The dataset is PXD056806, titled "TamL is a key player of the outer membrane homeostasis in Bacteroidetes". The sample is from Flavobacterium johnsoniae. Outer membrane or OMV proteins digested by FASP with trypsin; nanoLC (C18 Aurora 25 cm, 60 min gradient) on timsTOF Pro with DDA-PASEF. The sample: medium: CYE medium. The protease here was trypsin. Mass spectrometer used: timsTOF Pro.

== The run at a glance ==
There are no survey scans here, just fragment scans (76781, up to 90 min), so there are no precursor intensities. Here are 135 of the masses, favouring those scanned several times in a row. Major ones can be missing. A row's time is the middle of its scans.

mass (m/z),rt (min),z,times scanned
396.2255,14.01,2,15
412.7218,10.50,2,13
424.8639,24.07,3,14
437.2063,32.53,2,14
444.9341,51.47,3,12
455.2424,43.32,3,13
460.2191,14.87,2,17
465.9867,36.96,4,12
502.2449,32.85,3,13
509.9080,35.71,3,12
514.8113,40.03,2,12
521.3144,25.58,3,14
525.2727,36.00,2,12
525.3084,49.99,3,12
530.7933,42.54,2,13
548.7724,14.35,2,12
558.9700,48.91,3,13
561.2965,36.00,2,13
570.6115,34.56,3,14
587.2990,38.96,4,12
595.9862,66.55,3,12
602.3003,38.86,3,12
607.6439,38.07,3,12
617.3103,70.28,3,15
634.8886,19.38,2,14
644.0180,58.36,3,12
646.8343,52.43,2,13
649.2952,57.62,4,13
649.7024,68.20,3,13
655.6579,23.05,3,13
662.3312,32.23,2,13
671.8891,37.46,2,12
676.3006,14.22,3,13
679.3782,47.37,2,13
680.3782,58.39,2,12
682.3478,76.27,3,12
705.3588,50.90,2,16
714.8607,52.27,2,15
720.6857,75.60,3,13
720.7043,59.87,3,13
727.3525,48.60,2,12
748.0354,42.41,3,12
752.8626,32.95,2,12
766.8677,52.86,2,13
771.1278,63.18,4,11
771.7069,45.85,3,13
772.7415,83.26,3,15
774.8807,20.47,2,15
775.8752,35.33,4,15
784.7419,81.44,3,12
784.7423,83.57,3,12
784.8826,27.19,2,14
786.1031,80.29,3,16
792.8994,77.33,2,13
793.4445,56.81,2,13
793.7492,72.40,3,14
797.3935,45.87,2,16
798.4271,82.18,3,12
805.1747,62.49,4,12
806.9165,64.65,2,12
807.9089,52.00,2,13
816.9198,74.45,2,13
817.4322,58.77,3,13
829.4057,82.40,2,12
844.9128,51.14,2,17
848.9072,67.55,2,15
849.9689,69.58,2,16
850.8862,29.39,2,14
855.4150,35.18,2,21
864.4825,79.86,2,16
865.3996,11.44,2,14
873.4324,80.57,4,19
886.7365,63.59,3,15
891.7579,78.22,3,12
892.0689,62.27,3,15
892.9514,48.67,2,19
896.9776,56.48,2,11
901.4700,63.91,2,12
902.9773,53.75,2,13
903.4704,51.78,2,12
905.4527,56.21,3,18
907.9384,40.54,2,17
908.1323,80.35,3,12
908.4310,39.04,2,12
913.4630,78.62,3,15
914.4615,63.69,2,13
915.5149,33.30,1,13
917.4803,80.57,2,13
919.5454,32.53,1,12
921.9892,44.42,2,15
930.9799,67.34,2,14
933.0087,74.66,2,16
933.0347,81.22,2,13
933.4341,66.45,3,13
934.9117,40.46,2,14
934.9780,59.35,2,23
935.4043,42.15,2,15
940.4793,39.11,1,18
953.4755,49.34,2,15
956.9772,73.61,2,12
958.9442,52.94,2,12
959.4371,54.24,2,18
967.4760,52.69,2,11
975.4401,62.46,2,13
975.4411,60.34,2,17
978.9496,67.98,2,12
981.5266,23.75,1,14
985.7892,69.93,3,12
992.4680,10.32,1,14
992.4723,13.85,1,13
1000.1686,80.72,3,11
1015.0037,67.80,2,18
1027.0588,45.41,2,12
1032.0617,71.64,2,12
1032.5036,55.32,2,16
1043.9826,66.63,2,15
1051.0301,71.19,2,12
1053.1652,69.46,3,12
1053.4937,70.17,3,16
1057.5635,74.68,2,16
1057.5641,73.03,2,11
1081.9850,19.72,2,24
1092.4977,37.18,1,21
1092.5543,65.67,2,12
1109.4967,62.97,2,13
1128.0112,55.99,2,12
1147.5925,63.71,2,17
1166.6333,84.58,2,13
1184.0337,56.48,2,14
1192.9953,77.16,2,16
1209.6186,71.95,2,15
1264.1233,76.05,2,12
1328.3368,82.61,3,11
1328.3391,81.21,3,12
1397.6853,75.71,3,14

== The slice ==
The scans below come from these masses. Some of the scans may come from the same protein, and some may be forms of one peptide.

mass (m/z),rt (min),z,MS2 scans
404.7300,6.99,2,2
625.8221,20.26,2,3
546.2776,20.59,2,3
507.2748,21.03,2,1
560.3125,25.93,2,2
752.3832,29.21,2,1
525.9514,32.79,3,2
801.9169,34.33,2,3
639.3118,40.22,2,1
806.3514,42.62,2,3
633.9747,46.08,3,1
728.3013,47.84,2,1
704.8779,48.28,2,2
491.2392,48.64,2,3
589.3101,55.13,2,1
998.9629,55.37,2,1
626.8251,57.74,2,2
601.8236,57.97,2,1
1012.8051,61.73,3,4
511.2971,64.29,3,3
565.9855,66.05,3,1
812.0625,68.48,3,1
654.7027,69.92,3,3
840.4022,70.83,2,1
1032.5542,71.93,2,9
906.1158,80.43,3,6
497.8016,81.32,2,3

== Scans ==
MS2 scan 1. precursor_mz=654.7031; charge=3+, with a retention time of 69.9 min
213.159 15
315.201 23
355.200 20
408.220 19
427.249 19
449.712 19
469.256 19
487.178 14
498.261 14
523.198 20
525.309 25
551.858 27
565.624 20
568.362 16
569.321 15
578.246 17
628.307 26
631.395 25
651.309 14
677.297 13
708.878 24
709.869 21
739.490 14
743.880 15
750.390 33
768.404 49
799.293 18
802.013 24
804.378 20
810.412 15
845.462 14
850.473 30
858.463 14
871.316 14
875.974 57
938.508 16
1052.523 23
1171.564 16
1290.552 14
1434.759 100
Peptide candidates:
1) IVLTTPLTADSPINEHLK: 90%
Fragment ions: 850.473 [y7]; 469.256 [y8++]; 1052.523 [y9]; 1434.759 [y13]; 768.404 [y14++]; 213.159 [b2]; 708.878 [y13-H2O++]; 810.412 [y15-NH3++]

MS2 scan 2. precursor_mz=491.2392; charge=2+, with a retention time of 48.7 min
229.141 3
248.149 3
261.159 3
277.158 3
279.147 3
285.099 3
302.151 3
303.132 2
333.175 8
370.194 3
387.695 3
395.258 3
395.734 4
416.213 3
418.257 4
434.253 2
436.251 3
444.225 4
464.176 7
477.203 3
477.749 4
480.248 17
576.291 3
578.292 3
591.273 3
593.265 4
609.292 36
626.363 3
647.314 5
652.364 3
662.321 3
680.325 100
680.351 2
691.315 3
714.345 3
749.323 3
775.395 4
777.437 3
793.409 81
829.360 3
Peptide candidates:
1) GMLAEFGEK: 99%
Fragment ions: 333.175 [y3]; 480.248 [y4]; 609.292 [y5]; 680.325 [y6]; 793.409 [y7]; 302.151 [b3]; 591.273 [y5-H2O]; 662.321 [y6-H2O]; 775.395 [y7-H2O]

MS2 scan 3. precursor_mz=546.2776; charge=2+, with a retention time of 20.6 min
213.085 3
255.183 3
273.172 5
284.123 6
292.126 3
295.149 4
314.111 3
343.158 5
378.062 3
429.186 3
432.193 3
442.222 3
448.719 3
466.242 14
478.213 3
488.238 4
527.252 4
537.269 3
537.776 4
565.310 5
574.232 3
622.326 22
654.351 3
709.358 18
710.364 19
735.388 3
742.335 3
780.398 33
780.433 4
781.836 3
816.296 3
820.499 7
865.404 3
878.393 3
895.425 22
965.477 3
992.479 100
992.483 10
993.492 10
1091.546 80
Peptide candidates:
1) VPDASGVYQR: 99%
Fragment ions: 466.242 [y3]; 565.310 [y4]; 622.326 [y5]; 709.358 [y6]; 780.398 [y7]; 895.425 [y8]; 992.479 [y9]; 527.252 [b6]; 878.393 [y8-NH3]; 488.238 [y9-NH3++]; 537.269 [p-H2O++]; 1091.546 [p]; 213.085 [internal-PD]; 284.123 [internal-PDA]; 537.776 [p-H2O++ M+1]

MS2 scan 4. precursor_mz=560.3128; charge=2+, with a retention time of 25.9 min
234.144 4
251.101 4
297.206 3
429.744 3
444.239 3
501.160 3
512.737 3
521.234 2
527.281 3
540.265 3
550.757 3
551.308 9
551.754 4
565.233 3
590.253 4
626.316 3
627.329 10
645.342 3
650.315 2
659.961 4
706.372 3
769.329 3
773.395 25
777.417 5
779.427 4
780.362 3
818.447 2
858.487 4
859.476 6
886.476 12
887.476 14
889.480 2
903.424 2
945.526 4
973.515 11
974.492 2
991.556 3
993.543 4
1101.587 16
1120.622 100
Peptide candidates:
1) SVRPEGFISK: 98%
Fragment ions: 234.144 [y2]; 777.417 [y7]; 626.316 [b6]; 773.395 [b7]; 886.476 [b8]; 973.515 [b9]; 858.487 [a8]; 551.308 [p-H2O++]

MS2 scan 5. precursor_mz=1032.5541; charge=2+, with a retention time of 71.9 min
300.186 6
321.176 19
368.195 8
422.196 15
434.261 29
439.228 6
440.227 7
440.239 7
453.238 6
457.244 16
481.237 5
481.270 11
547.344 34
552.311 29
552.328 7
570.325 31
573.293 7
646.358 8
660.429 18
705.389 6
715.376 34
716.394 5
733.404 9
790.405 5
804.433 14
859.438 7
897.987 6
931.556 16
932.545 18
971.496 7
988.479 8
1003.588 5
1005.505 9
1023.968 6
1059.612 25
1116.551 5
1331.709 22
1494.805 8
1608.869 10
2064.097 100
Peptide candidates: no peptide assigned
Some peaks fit a peptide that may have been co-isolated: GAAASVLYGSQGANGVILLSSK (2+, m/z 1032.05): 321.176 [y3]; 434.261 [y4]; 457.244 [b6]; 547.344 [y5]; 570.325 [b7]; 660.429 [y6]; 790.405 [b9]; 1005.505 [b11]

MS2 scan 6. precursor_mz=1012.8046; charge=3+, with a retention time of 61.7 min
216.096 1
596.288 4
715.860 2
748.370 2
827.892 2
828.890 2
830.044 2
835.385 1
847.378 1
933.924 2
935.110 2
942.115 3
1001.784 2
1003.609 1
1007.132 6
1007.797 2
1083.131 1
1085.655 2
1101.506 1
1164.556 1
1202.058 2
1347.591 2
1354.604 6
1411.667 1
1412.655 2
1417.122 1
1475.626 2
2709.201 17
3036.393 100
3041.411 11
Peptide candidates:
1) SQIGFTNSFSTGRPYNDPNQTQFMNGK: 90%
Fragment ions: 596.288 [y5]; 1164.556 [y10]; 933.924 [y16++]; 1101.506 [y19++]; 1202.058 [y21++]; 1354.604 [y24++]; 216.096 [b2]; 748.370 [b7]; 835.385 [b8]; 1417.122 [b25++]; 1007.132 [p-NH3+++]; 3036.393 [p]

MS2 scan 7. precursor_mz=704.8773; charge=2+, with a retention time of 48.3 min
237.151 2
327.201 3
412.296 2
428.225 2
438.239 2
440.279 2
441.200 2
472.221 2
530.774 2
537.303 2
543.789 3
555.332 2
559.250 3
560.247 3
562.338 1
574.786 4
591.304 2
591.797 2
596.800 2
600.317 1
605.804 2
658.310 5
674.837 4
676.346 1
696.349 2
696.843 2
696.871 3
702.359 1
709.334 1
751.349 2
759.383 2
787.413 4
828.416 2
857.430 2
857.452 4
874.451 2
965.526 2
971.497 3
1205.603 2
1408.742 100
Peptide candidates:
1) REGTDVTIVSFGK: 90%
Fragment ions: 438.239 [y4]; 537.303 [y5]; 965.526 [y9]; 559.250 [b5]; 658.310 [b6]; 971.497 [b9]; 1205.603 [b11]; 696.349 [p-NH3++]; 1408.742 [p]

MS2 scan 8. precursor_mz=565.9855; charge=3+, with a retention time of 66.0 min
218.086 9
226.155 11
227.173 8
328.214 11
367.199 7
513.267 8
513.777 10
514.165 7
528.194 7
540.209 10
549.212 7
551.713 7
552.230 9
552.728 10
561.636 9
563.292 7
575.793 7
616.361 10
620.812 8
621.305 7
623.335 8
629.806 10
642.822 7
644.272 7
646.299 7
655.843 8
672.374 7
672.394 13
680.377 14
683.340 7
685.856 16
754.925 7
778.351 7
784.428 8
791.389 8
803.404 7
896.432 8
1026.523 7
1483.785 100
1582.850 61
Peptide candidates:
1) IVLLTMHSEPLTVDK: 90%
Fragment ions: 672.394 [y6]; 513.267 [y9++]; 685.856 [y12++]; 1483.785 [y13]; 1582.850 [y14]

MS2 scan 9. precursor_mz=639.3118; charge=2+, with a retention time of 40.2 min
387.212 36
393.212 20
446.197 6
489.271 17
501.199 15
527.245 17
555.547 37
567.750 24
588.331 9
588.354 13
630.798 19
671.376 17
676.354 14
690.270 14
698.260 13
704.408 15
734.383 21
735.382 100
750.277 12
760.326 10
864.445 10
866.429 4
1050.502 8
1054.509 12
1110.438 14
Peptide candidates:
1) LNDAEM[Oxidation]VLSNR: 90%
Fragment ions: 489.271 [y4]; 588.354 [y5]; 735.382 [y6]; 1050.502 [y9]; 690.270 [b6]; 630.798 [p-NH3++]

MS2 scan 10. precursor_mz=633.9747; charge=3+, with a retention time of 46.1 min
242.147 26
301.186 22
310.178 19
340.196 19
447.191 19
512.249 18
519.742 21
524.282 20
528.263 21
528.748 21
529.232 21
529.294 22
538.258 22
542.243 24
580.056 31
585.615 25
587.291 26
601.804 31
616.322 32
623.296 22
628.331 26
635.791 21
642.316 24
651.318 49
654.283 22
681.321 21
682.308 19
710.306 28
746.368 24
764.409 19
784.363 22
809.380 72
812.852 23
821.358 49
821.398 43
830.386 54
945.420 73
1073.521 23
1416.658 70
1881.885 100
Peptide candidates:
1) QLQNDEVKYTNNFMR: 90%
Fragment ions: 681.321 [y5]; 945.420 [y7]; 1073.521 [y8]; 651.318 [y10++]; 1416.658 [y11]; 242.147 [b2]; 528.263 [y8-H2O++]; 528.748 [y8-NH3++]; 642.316 [y10-H2O++]; 821.358 [y13-NH3++]; 710.306 [b6-H2O]; 809.380 [b7-H2O]

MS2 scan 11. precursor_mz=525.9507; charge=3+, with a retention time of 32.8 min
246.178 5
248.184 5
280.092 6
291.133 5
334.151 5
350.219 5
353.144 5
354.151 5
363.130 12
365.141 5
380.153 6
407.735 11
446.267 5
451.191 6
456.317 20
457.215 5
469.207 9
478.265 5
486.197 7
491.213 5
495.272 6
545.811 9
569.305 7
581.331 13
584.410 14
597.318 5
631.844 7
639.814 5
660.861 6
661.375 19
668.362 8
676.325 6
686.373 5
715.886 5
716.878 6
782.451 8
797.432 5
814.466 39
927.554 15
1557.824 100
Peptide candidates:
1) QQGTAYIDDKPIVK: 99%
Fragment ions: 246.178 [y2]; 456.317 [y4]; 584.410 [y5]; 350.219 [y6++]; 814.466 [y7]; 407.735 [y7++]; 927.554 [y8]; 545.811 [y9++]; 581.331 [y10++]; 631.844 [y11++]; 797.432 [y7-NH3]; 715.886 [y13-NH3++]; 469.207 [b5-NH3]

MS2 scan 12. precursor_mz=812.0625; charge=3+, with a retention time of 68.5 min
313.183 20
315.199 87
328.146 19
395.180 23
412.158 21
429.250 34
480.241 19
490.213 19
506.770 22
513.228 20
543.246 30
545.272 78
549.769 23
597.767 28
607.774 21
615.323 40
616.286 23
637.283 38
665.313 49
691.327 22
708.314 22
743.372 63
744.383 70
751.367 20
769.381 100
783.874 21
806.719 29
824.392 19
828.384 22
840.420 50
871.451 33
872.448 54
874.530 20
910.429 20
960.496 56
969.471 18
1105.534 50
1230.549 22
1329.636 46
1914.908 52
Peptide candidates:
1) AAGLGDQGVATSSDVFSQQWNPAK: 90%
Fragment ions: 315.199 [y3]; 429.250 [y4]; 615.323 [y5]; 743.372 [y6]; 871.451 [y7]; 1105.534 [y9]; 313.183 [b4]; 769.381 [b9]; 840.420 [b10]; 1230.549 [b14]; 1329.636 [b15]; 824.392 [y15-H2O++]; 751.367 [b9-H2O]

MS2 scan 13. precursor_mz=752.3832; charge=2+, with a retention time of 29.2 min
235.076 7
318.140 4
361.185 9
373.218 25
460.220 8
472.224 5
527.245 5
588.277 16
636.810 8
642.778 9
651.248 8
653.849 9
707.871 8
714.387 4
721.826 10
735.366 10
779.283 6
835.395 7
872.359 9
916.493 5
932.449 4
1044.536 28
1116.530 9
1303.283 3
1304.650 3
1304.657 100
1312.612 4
Peptide candidates:
1) AQPYGATTNNLPTR: 90%
Fragment ions: 373.218 [y3]; 714.387 [y6]; 1044.536 [y10]; 1304.657 [y12]; 460.220 [b4]; 588.277 [b6]; 1312.612 [b13-NH3]

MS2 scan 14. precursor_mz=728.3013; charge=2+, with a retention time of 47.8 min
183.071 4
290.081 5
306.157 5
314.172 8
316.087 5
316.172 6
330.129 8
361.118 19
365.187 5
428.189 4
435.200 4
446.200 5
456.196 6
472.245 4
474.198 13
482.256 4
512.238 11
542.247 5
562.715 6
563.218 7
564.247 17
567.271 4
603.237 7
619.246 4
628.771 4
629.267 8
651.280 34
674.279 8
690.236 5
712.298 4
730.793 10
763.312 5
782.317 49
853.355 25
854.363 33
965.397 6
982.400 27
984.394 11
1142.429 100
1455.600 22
Peptide candidates:
1) EAIC[Carbamidomethyl]EAMSEEMR: 99%
Fragment ions: 306.157 [y2]; 435.200 [y3]; 564.247 [y4]; 651.280 [y5]; 782.317 [y6]; 853.355 [y7]; 982.400 [y8]; 1142.429 [y9]; 314.172 [b3]; 474.198 [b4]; 603.237 [b5]; 674.279 [b6]; 562.715 [y9-H2O++]; 619.246 [y10-H2O++]; 456.196 [b4-H2O]; 1455.600 [p]; 290.081 [internal-C[Carbamidomethyl]E]; 361.118 [internal-C[Carbamidomethyl]EA]; 563.218 [y9-H2O++ M+1]

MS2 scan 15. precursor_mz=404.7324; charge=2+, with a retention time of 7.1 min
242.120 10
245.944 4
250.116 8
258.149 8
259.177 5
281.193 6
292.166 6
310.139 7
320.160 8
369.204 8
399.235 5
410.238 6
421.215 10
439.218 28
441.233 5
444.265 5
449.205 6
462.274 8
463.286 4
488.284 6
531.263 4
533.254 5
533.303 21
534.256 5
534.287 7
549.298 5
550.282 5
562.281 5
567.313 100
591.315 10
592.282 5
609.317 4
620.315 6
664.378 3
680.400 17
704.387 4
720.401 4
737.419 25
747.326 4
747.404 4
Peptide candidates:
1) AGLKYEK: 99%
Fragment ions: 439.218 [y3]; 567.313 [y4]; 680.400 [y5]; 737.419 [y6]; 533.303 [b5]; 549.298 [y4-H2O]; 550.282 [y4-NH3]; 292.166 [internal-KY]; 462.274 [internal-GLKY]

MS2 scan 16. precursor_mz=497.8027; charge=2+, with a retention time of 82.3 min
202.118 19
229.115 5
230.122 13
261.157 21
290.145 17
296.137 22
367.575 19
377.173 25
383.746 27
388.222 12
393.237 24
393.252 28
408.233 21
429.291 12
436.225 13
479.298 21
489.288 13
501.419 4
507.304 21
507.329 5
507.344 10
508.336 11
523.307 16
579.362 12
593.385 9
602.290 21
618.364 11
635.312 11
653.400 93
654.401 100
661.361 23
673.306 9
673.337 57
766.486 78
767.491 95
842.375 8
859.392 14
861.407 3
Peptide candidates:
1) DLLFLFVK: 90%
Fragment ions: 393.252 [y3]; 653.400 [y5]; 766.486 [y6]; 383.746 [y6++]; 229.115 [b2]; 489.288 [p-NH3++]

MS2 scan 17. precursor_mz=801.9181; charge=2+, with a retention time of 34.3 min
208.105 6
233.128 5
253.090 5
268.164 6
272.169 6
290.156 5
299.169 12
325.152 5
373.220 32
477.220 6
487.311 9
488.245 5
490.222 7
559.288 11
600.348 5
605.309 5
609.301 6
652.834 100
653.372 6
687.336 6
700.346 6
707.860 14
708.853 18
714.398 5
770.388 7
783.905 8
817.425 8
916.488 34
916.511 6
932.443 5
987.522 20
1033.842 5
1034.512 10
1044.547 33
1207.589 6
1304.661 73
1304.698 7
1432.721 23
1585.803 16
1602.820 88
Relative to scan 13, the neutral mass is about 99.07 Da heavier. The peaks in common include scan 13's y3, y6, y10 and y12. Shifted by that mass: scan 13's b4 to 559.288 (b5 here).
Peptide candidates:
1) VAQPYGATTNNLPTR: 99%
Fragment ions: 373.220 [y3]; 600.348 [y5]; 714.398 [y6]; 916.488 [y8]; 987.522 [y9]; 1044.547 [y10]; 1304.661 [y12]; 652.834 [y12++]; 1432.721 [y13]; 299.169 [b3]; 559.288 [b5]; 707.860 [y13-H2O++]; 770.388 [b8-H2O]; 1602.820 [p]

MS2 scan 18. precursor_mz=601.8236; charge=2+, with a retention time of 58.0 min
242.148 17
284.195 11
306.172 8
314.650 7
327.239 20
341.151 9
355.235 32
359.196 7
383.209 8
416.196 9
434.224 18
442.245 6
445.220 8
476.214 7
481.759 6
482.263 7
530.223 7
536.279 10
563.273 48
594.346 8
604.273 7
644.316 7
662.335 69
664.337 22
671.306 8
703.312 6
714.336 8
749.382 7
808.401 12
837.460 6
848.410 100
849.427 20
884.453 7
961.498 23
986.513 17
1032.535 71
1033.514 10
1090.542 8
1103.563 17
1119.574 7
Peptide candidates:
1) VAALWVEDATK: 99%
Fragment ions: 434.224 [y4]; 563.273 [y5]; 662.335 [y6]; 848.410 [y7]; 961.498 [y8]; 1032.535 [y9]; 1103.563 [y10]; 242.148 [b3]; 355.235 [b4]; 884.453 [b8]; 644.316 [y6-H2O]; 416.196 [y7-NH3++]; 327.239 [a4]; 442.245 [internal-AALW]; 530.223 [internal-WVED]

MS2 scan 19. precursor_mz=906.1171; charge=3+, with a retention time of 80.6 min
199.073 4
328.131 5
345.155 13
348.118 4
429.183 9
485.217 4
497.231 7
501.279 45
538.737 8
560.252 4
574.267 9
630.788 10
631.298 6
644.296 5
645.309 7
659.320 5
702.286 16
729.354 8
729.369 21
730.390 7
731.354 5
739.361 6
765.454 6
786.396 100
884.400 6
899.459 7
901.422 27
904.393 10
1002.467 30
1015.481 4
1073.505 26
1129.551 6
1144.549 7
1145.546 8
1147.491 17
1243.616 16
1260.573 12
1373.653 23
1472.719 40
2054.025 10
Peptide candidates: no confident match
Some peaks fit a peptide that may have been co-isolated: NMVTGAAQMDGAILVVAATDGPMPQTR (3+, m/z 905.78): 501.279 [y4]; 574.267 [b6]; 729.369 [y6]; 786.396 [y7]; 901.422 [y8]; 1002.467 [y9]; 1073.505 [y10]; 1147.491 [b12]; 1243.616 [y12]; 1260.573 [b13]; 1373.653 [b14]; 1472.719 [b15]

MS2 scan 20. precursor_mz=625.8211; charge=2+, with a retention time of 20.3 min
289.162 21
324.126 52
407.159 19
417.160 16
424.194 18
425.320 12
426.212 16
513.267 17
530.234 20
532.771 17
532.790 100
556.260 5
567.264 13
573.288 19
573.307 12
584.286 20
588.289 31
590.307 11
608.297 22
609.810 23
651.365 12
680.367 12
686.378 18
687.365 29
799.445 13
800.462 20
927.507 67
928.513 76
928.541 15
Peptide candidates:
1) GEHGALLFHNR: 99%
Fragment ions: 289.162 [y2]; 426.212 [y3]; 573.288 [y4]; 686.378 [y5]; 799.445 [y6]; 927.507 [y8]; 532.790 [y9++]; 324.126 [b3]; 556.260 [y4-NH3]; 928.513 [y8 M+1]

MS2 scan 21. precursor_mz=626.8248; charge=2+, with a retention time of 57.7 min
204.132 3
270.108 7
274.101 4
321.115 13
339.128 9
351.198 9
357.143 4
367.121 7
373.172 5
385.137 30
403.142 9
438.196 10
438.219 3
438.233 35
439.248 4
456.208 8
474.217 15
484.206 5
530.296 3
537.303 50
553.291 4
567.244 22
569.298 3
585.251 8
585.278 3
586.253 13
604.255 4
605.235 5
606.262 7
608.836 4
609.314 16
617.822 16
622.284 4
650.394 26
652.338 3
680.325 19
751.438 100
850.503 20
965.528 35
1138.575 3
Against scan 7, the neutral mass is about 156.11 Da lighter. Recurring here: scan 7's y4, y5 and y9. Moved by the same mass: scan 7's b5 to 403.142 (b4 here).
Peptide candidates:
1) EGTDVTIVSFGK: 99%
Fragment ions: 204.132 [y2]; 351.198 [y3]; 438.233 [y4]; 537.303 [y5]; 650.394 [y6]; 751.438 [y7]; 850.503 [y8]; 965.528 [y9]; 403.142 [b4]; 553.291 [y11-H2O++]; 270.108 [b3-H2O]; 385.137 [b4-H2O]; 484.206 [b5-H2O]; 585.251 [b6-H2O]; 617.822 [p-H2O++]; 274.101 [internal-GTD]; 373.172 [internal-GTDV]

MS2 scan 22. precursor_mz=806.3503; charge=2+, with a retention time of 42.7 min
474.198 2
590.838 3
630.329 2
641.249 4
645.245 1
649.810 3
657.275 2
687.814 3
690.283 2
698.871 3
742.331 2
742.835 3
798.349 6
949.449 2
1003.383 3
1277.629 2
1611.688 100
Peptide candidates:
1) EAIC[Carbamidomethyl]EAMSEEMRR: 55%
Fragment ions: 474.198 [b4]; 641.249 [y10-NH3++]; 1003.383 [b9-H2O]; 1611.688 [p]

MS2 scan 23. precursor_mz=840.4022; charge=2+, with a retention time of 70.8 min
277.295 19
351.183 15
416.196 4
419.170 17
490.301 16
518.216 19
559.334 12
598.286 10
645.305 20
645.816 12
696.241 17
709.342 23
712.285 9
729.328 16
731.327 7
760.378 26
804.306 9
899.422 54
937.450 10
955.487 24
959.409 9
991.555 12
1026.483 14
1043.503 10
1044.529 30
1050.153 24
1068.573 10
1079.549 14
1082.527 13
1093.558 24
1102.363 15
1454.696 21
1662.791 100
Peptide candidates: unidentified

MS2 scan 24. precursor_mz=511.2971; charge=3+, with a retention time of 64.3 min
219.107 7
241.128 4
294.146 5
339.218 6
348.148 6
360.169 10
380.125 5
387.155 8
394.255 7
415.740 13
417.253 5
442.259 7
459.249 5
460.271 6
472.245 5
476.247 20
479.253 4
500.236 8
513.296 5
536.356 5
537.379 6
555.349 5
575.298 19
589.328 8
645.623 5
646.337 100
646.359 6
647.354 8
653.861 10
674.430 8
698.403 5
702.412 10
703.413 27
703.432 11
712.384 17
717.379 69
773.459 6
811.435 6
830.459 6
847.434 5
Peptide candidates:
1) IIKEAFIAADELAK: 90%
Fragment ions: 460.271 [y4]; 575.298 [y5]; 646.337 [y6]; 717.379 [y7]; 830.459 [y8]; 415.740 [y8++]; 555.349 [b5]; 702.412 [b6]; 442.259 [y4-H2O]; 476.247 [internal-KEAF]

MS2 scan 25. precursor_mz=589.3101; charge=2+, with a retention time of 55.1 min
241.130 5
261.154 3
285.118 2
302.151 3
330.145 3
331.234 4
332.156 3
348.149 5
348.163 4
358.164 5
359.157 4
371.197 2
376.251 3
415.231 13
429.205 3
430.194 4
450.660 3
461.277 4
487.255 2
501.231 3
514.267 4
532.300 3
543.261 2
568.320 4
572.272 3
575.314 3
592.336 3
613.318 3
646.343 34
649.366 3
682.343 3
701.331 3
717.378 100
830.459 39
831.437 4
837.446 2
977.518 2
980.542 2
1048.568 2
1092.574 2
Compared with scan 24, the neutral mass is about 354.26 Da lighter. Shared peaks include that scan's y6, y7 and y8. Moved by the same mass: scan 24's b6 to 348.149 (b3 here).
Peptide candidates:
1) EAFIAADELAK: 99%
Fragment ions: 331.234 [y3]; 575.314 [y5]; 646.343 [y6]; 717.378 [y7]; 830.459 [y8]; 977.518 [y9]; 1048.568 [y10]; 348.149 [b3]; 330.145 [b3-H2O]; 514.267 [b5-H2O]

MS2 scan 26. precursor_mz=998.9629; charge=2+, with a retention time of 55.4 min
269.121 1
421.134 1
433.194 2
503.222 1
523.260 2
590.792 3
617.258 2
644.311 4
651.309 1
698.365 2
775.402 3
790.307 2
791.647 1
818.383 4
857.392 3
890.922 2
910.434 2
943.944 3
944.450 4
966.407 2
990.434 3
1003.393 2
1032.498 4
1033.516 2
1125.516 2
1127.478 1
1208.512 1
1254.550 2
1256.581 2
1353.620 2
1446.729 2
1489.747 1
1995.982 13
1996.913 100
Peptide candidates:
1) SEWQLVESEENFKDEK: 90%
Fragment ions: 1125.516 [y9]; 1254.550 [y10]; 1353.620 [y11]; 890.922 [y14++]; 644.311 [b5]; 990.434 [p-NH3++]; 1996.913 [p]

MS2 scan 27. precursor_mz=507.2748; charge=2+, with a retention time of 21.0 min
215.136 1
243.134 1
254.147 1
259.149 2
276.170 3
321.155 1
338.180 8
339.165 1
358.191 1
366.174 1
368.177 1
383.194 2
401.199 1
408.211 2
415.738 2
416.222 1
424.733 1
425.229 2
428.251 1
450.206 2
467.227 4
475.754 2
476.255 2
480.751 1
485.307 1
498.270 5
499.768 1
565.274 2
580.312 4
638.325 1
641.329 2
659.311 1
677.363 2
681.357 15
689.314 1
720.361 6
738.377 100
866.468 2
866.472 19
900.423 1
Peptide candidates:
1) FKGTLEYR: 99%
Fragment ions: 338.180 [y2]; 467.227 [y3]; 580.312 [y4]; 681.357 [y5]; 738.377 [y6]; 866.472 [y7]; 276.170 [b2]; 321.155 [y2-NH3]; 720.361 [y6-H2O]; 424.733 [y7-H2O++]; 425.229 [y7-NH3++]; 498.270 [p-H2O++]; 243.134 [internal-LE]; 401.199 [internal-GTLE]

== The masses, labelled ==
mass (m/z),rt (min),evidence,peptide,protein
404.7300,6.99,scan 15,AGLKYEK,Long-chain fatty acid transport protein (A5FK27)
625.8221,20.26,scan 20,GEHGALLFHNR,"Sugar or nucleoside kinase, ribokinase family (A0A1M5HDD8)"
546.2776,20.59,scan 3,VPDASGVYQR,"TonB-dependent receptor, plug (A5FA54)"
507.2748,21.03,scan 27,FKGTLEYR,Long-chain fatty acid transport protein (A5FK27)
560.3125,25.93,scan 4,SVRPEGFISK,Response regulator receiver protein (A5FI58)
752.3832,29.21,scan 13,AQPYGATTNNLPTR,"TonB-dependent receptor, plug (A5FA54)"
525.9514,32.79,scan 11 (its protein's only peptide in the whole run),QQGTAYIDDKPIVK,"Beta-hydroxyacyl-(Acyl-carrier-protein) dehydratase, FabA/FabZ (A5FAT7) (rests on one peptide)"
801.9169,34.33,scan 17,VAQPYGATTNNLPTR,"TonB-dependent receptor, plug (A5FA54)"
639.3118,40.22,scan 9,LNDAEM[Oxidation]VLSNR,DUF4266 domain-containing protein (A0A1M5W903)
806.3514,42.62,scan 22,EAIC[Carbamidomethyl]EAMSEEMRR (uncertain),"Pyruvate dehydrogenase E1 component beta subunit (A0A1B2TXN7), if the peptide is right"
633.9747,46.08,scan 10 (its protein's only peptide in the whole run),QLQNDEVKYTNNFMR,Protoporphyrinogen IX oxidase (A0A1M5RFV5) (rests on one peptide)
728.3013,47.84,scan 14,EAIC[Carbamidomethyl]EAMSEEMR,Pyruvate dehydrogenase E1 component beta subunit (A0A1B2TXN7)
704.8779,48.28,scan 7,REGTDVTIVSFGK,Pyruvate dehydrogenase E1 component beta subunit (A0A1B2TXN7)
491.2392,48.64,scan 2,GMLAEFGEK,Pyruvate dehydrogenase E1 component beta subunit (A0A1B2TXN7)
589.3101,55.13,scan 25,EAFIAADELAK,Pyruvate dehydrogenase E1 component beta subunit (A0A1B2TXN7)
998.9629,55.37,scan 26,SEWQLVESEENFKDEK,Dihydrofolate reductase (A0A1M6QVM8)
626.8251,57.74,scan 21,EGTDVTIVSFGK,Pyruvate dehydrogenase E1 component beta subunit (A0A1B2TXN7)
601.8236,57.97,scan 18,VAALWVEDATK,4-hydroxyphenylpyruvate dioxygenase (A5FM06)
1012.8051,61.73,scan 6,SQIGFTNSFSTGRPYNDPNQTQFMNGK,"TonB-dependent receptor, plug (A5FA54)"
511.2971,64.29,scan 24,IIKEAFIAADELAK,Pyruvate dehydrogenase E1 component beta subunit (A0A1B2TXN7)
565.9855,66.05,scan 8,IVLLTMHSEPLTVDK,Response regulator receiver protein (A5FI58)
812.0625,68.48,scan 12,AAGLGDQGVATSSDVFSQQWNPAK,Type IX secretion system protein PorV domain-containing protein (A0A1M5GEL9)
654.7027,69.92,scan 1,IVLTTPLTADSPINEHLK,4-hydroxyphenylpyruvate dioxygenase (A5FM06)
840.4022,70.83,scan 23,not assigned,-
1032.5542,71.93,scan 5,not assigned,-
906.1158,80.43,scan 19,not assigned,-
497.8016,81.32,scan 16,DLLFLFVK,Transport permease protein (A5FN61)

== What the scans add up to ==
- Scans 1 and 18: 2 peptides of 4-hydroxyphenylpyruvate dioxygenase (Fjoh_0729, A5FM06). These scans cover residues 78-95 and 103-113 of its 386 residues.
- Scans 2, 7, 14, 21, 24 and 25: 6 peptides of Pyruvate dehydrogenase E1 component beta subunit (SAMN05444388_101466, A0A1B2TXN7). These scans cover residues 8-19, 43-51 and 199-225 of its 325 residues. Scan 22 may belong here too.
- Scans 3, 6, 13 and 17: 4 peptides of TonB-dependent receptor, plug (Fjoh_4916, A5FA54). These scans cover residues 175-189, 611-637 and 679-688 of its 719 residues.
- Scans 4 and 8: 2 peptides of Response regulator receiver protein (Fjoh_2083, A5FI58). These scans cover residues 93-107 and 111-120 of its 222 residues.
- Scans 15 and 27: 2 peptides of Long-chain fatty acid transport protein (Fjoh_1412, A5FK27). These scans cover residues 37-44 and 332-338 of its 409 residues.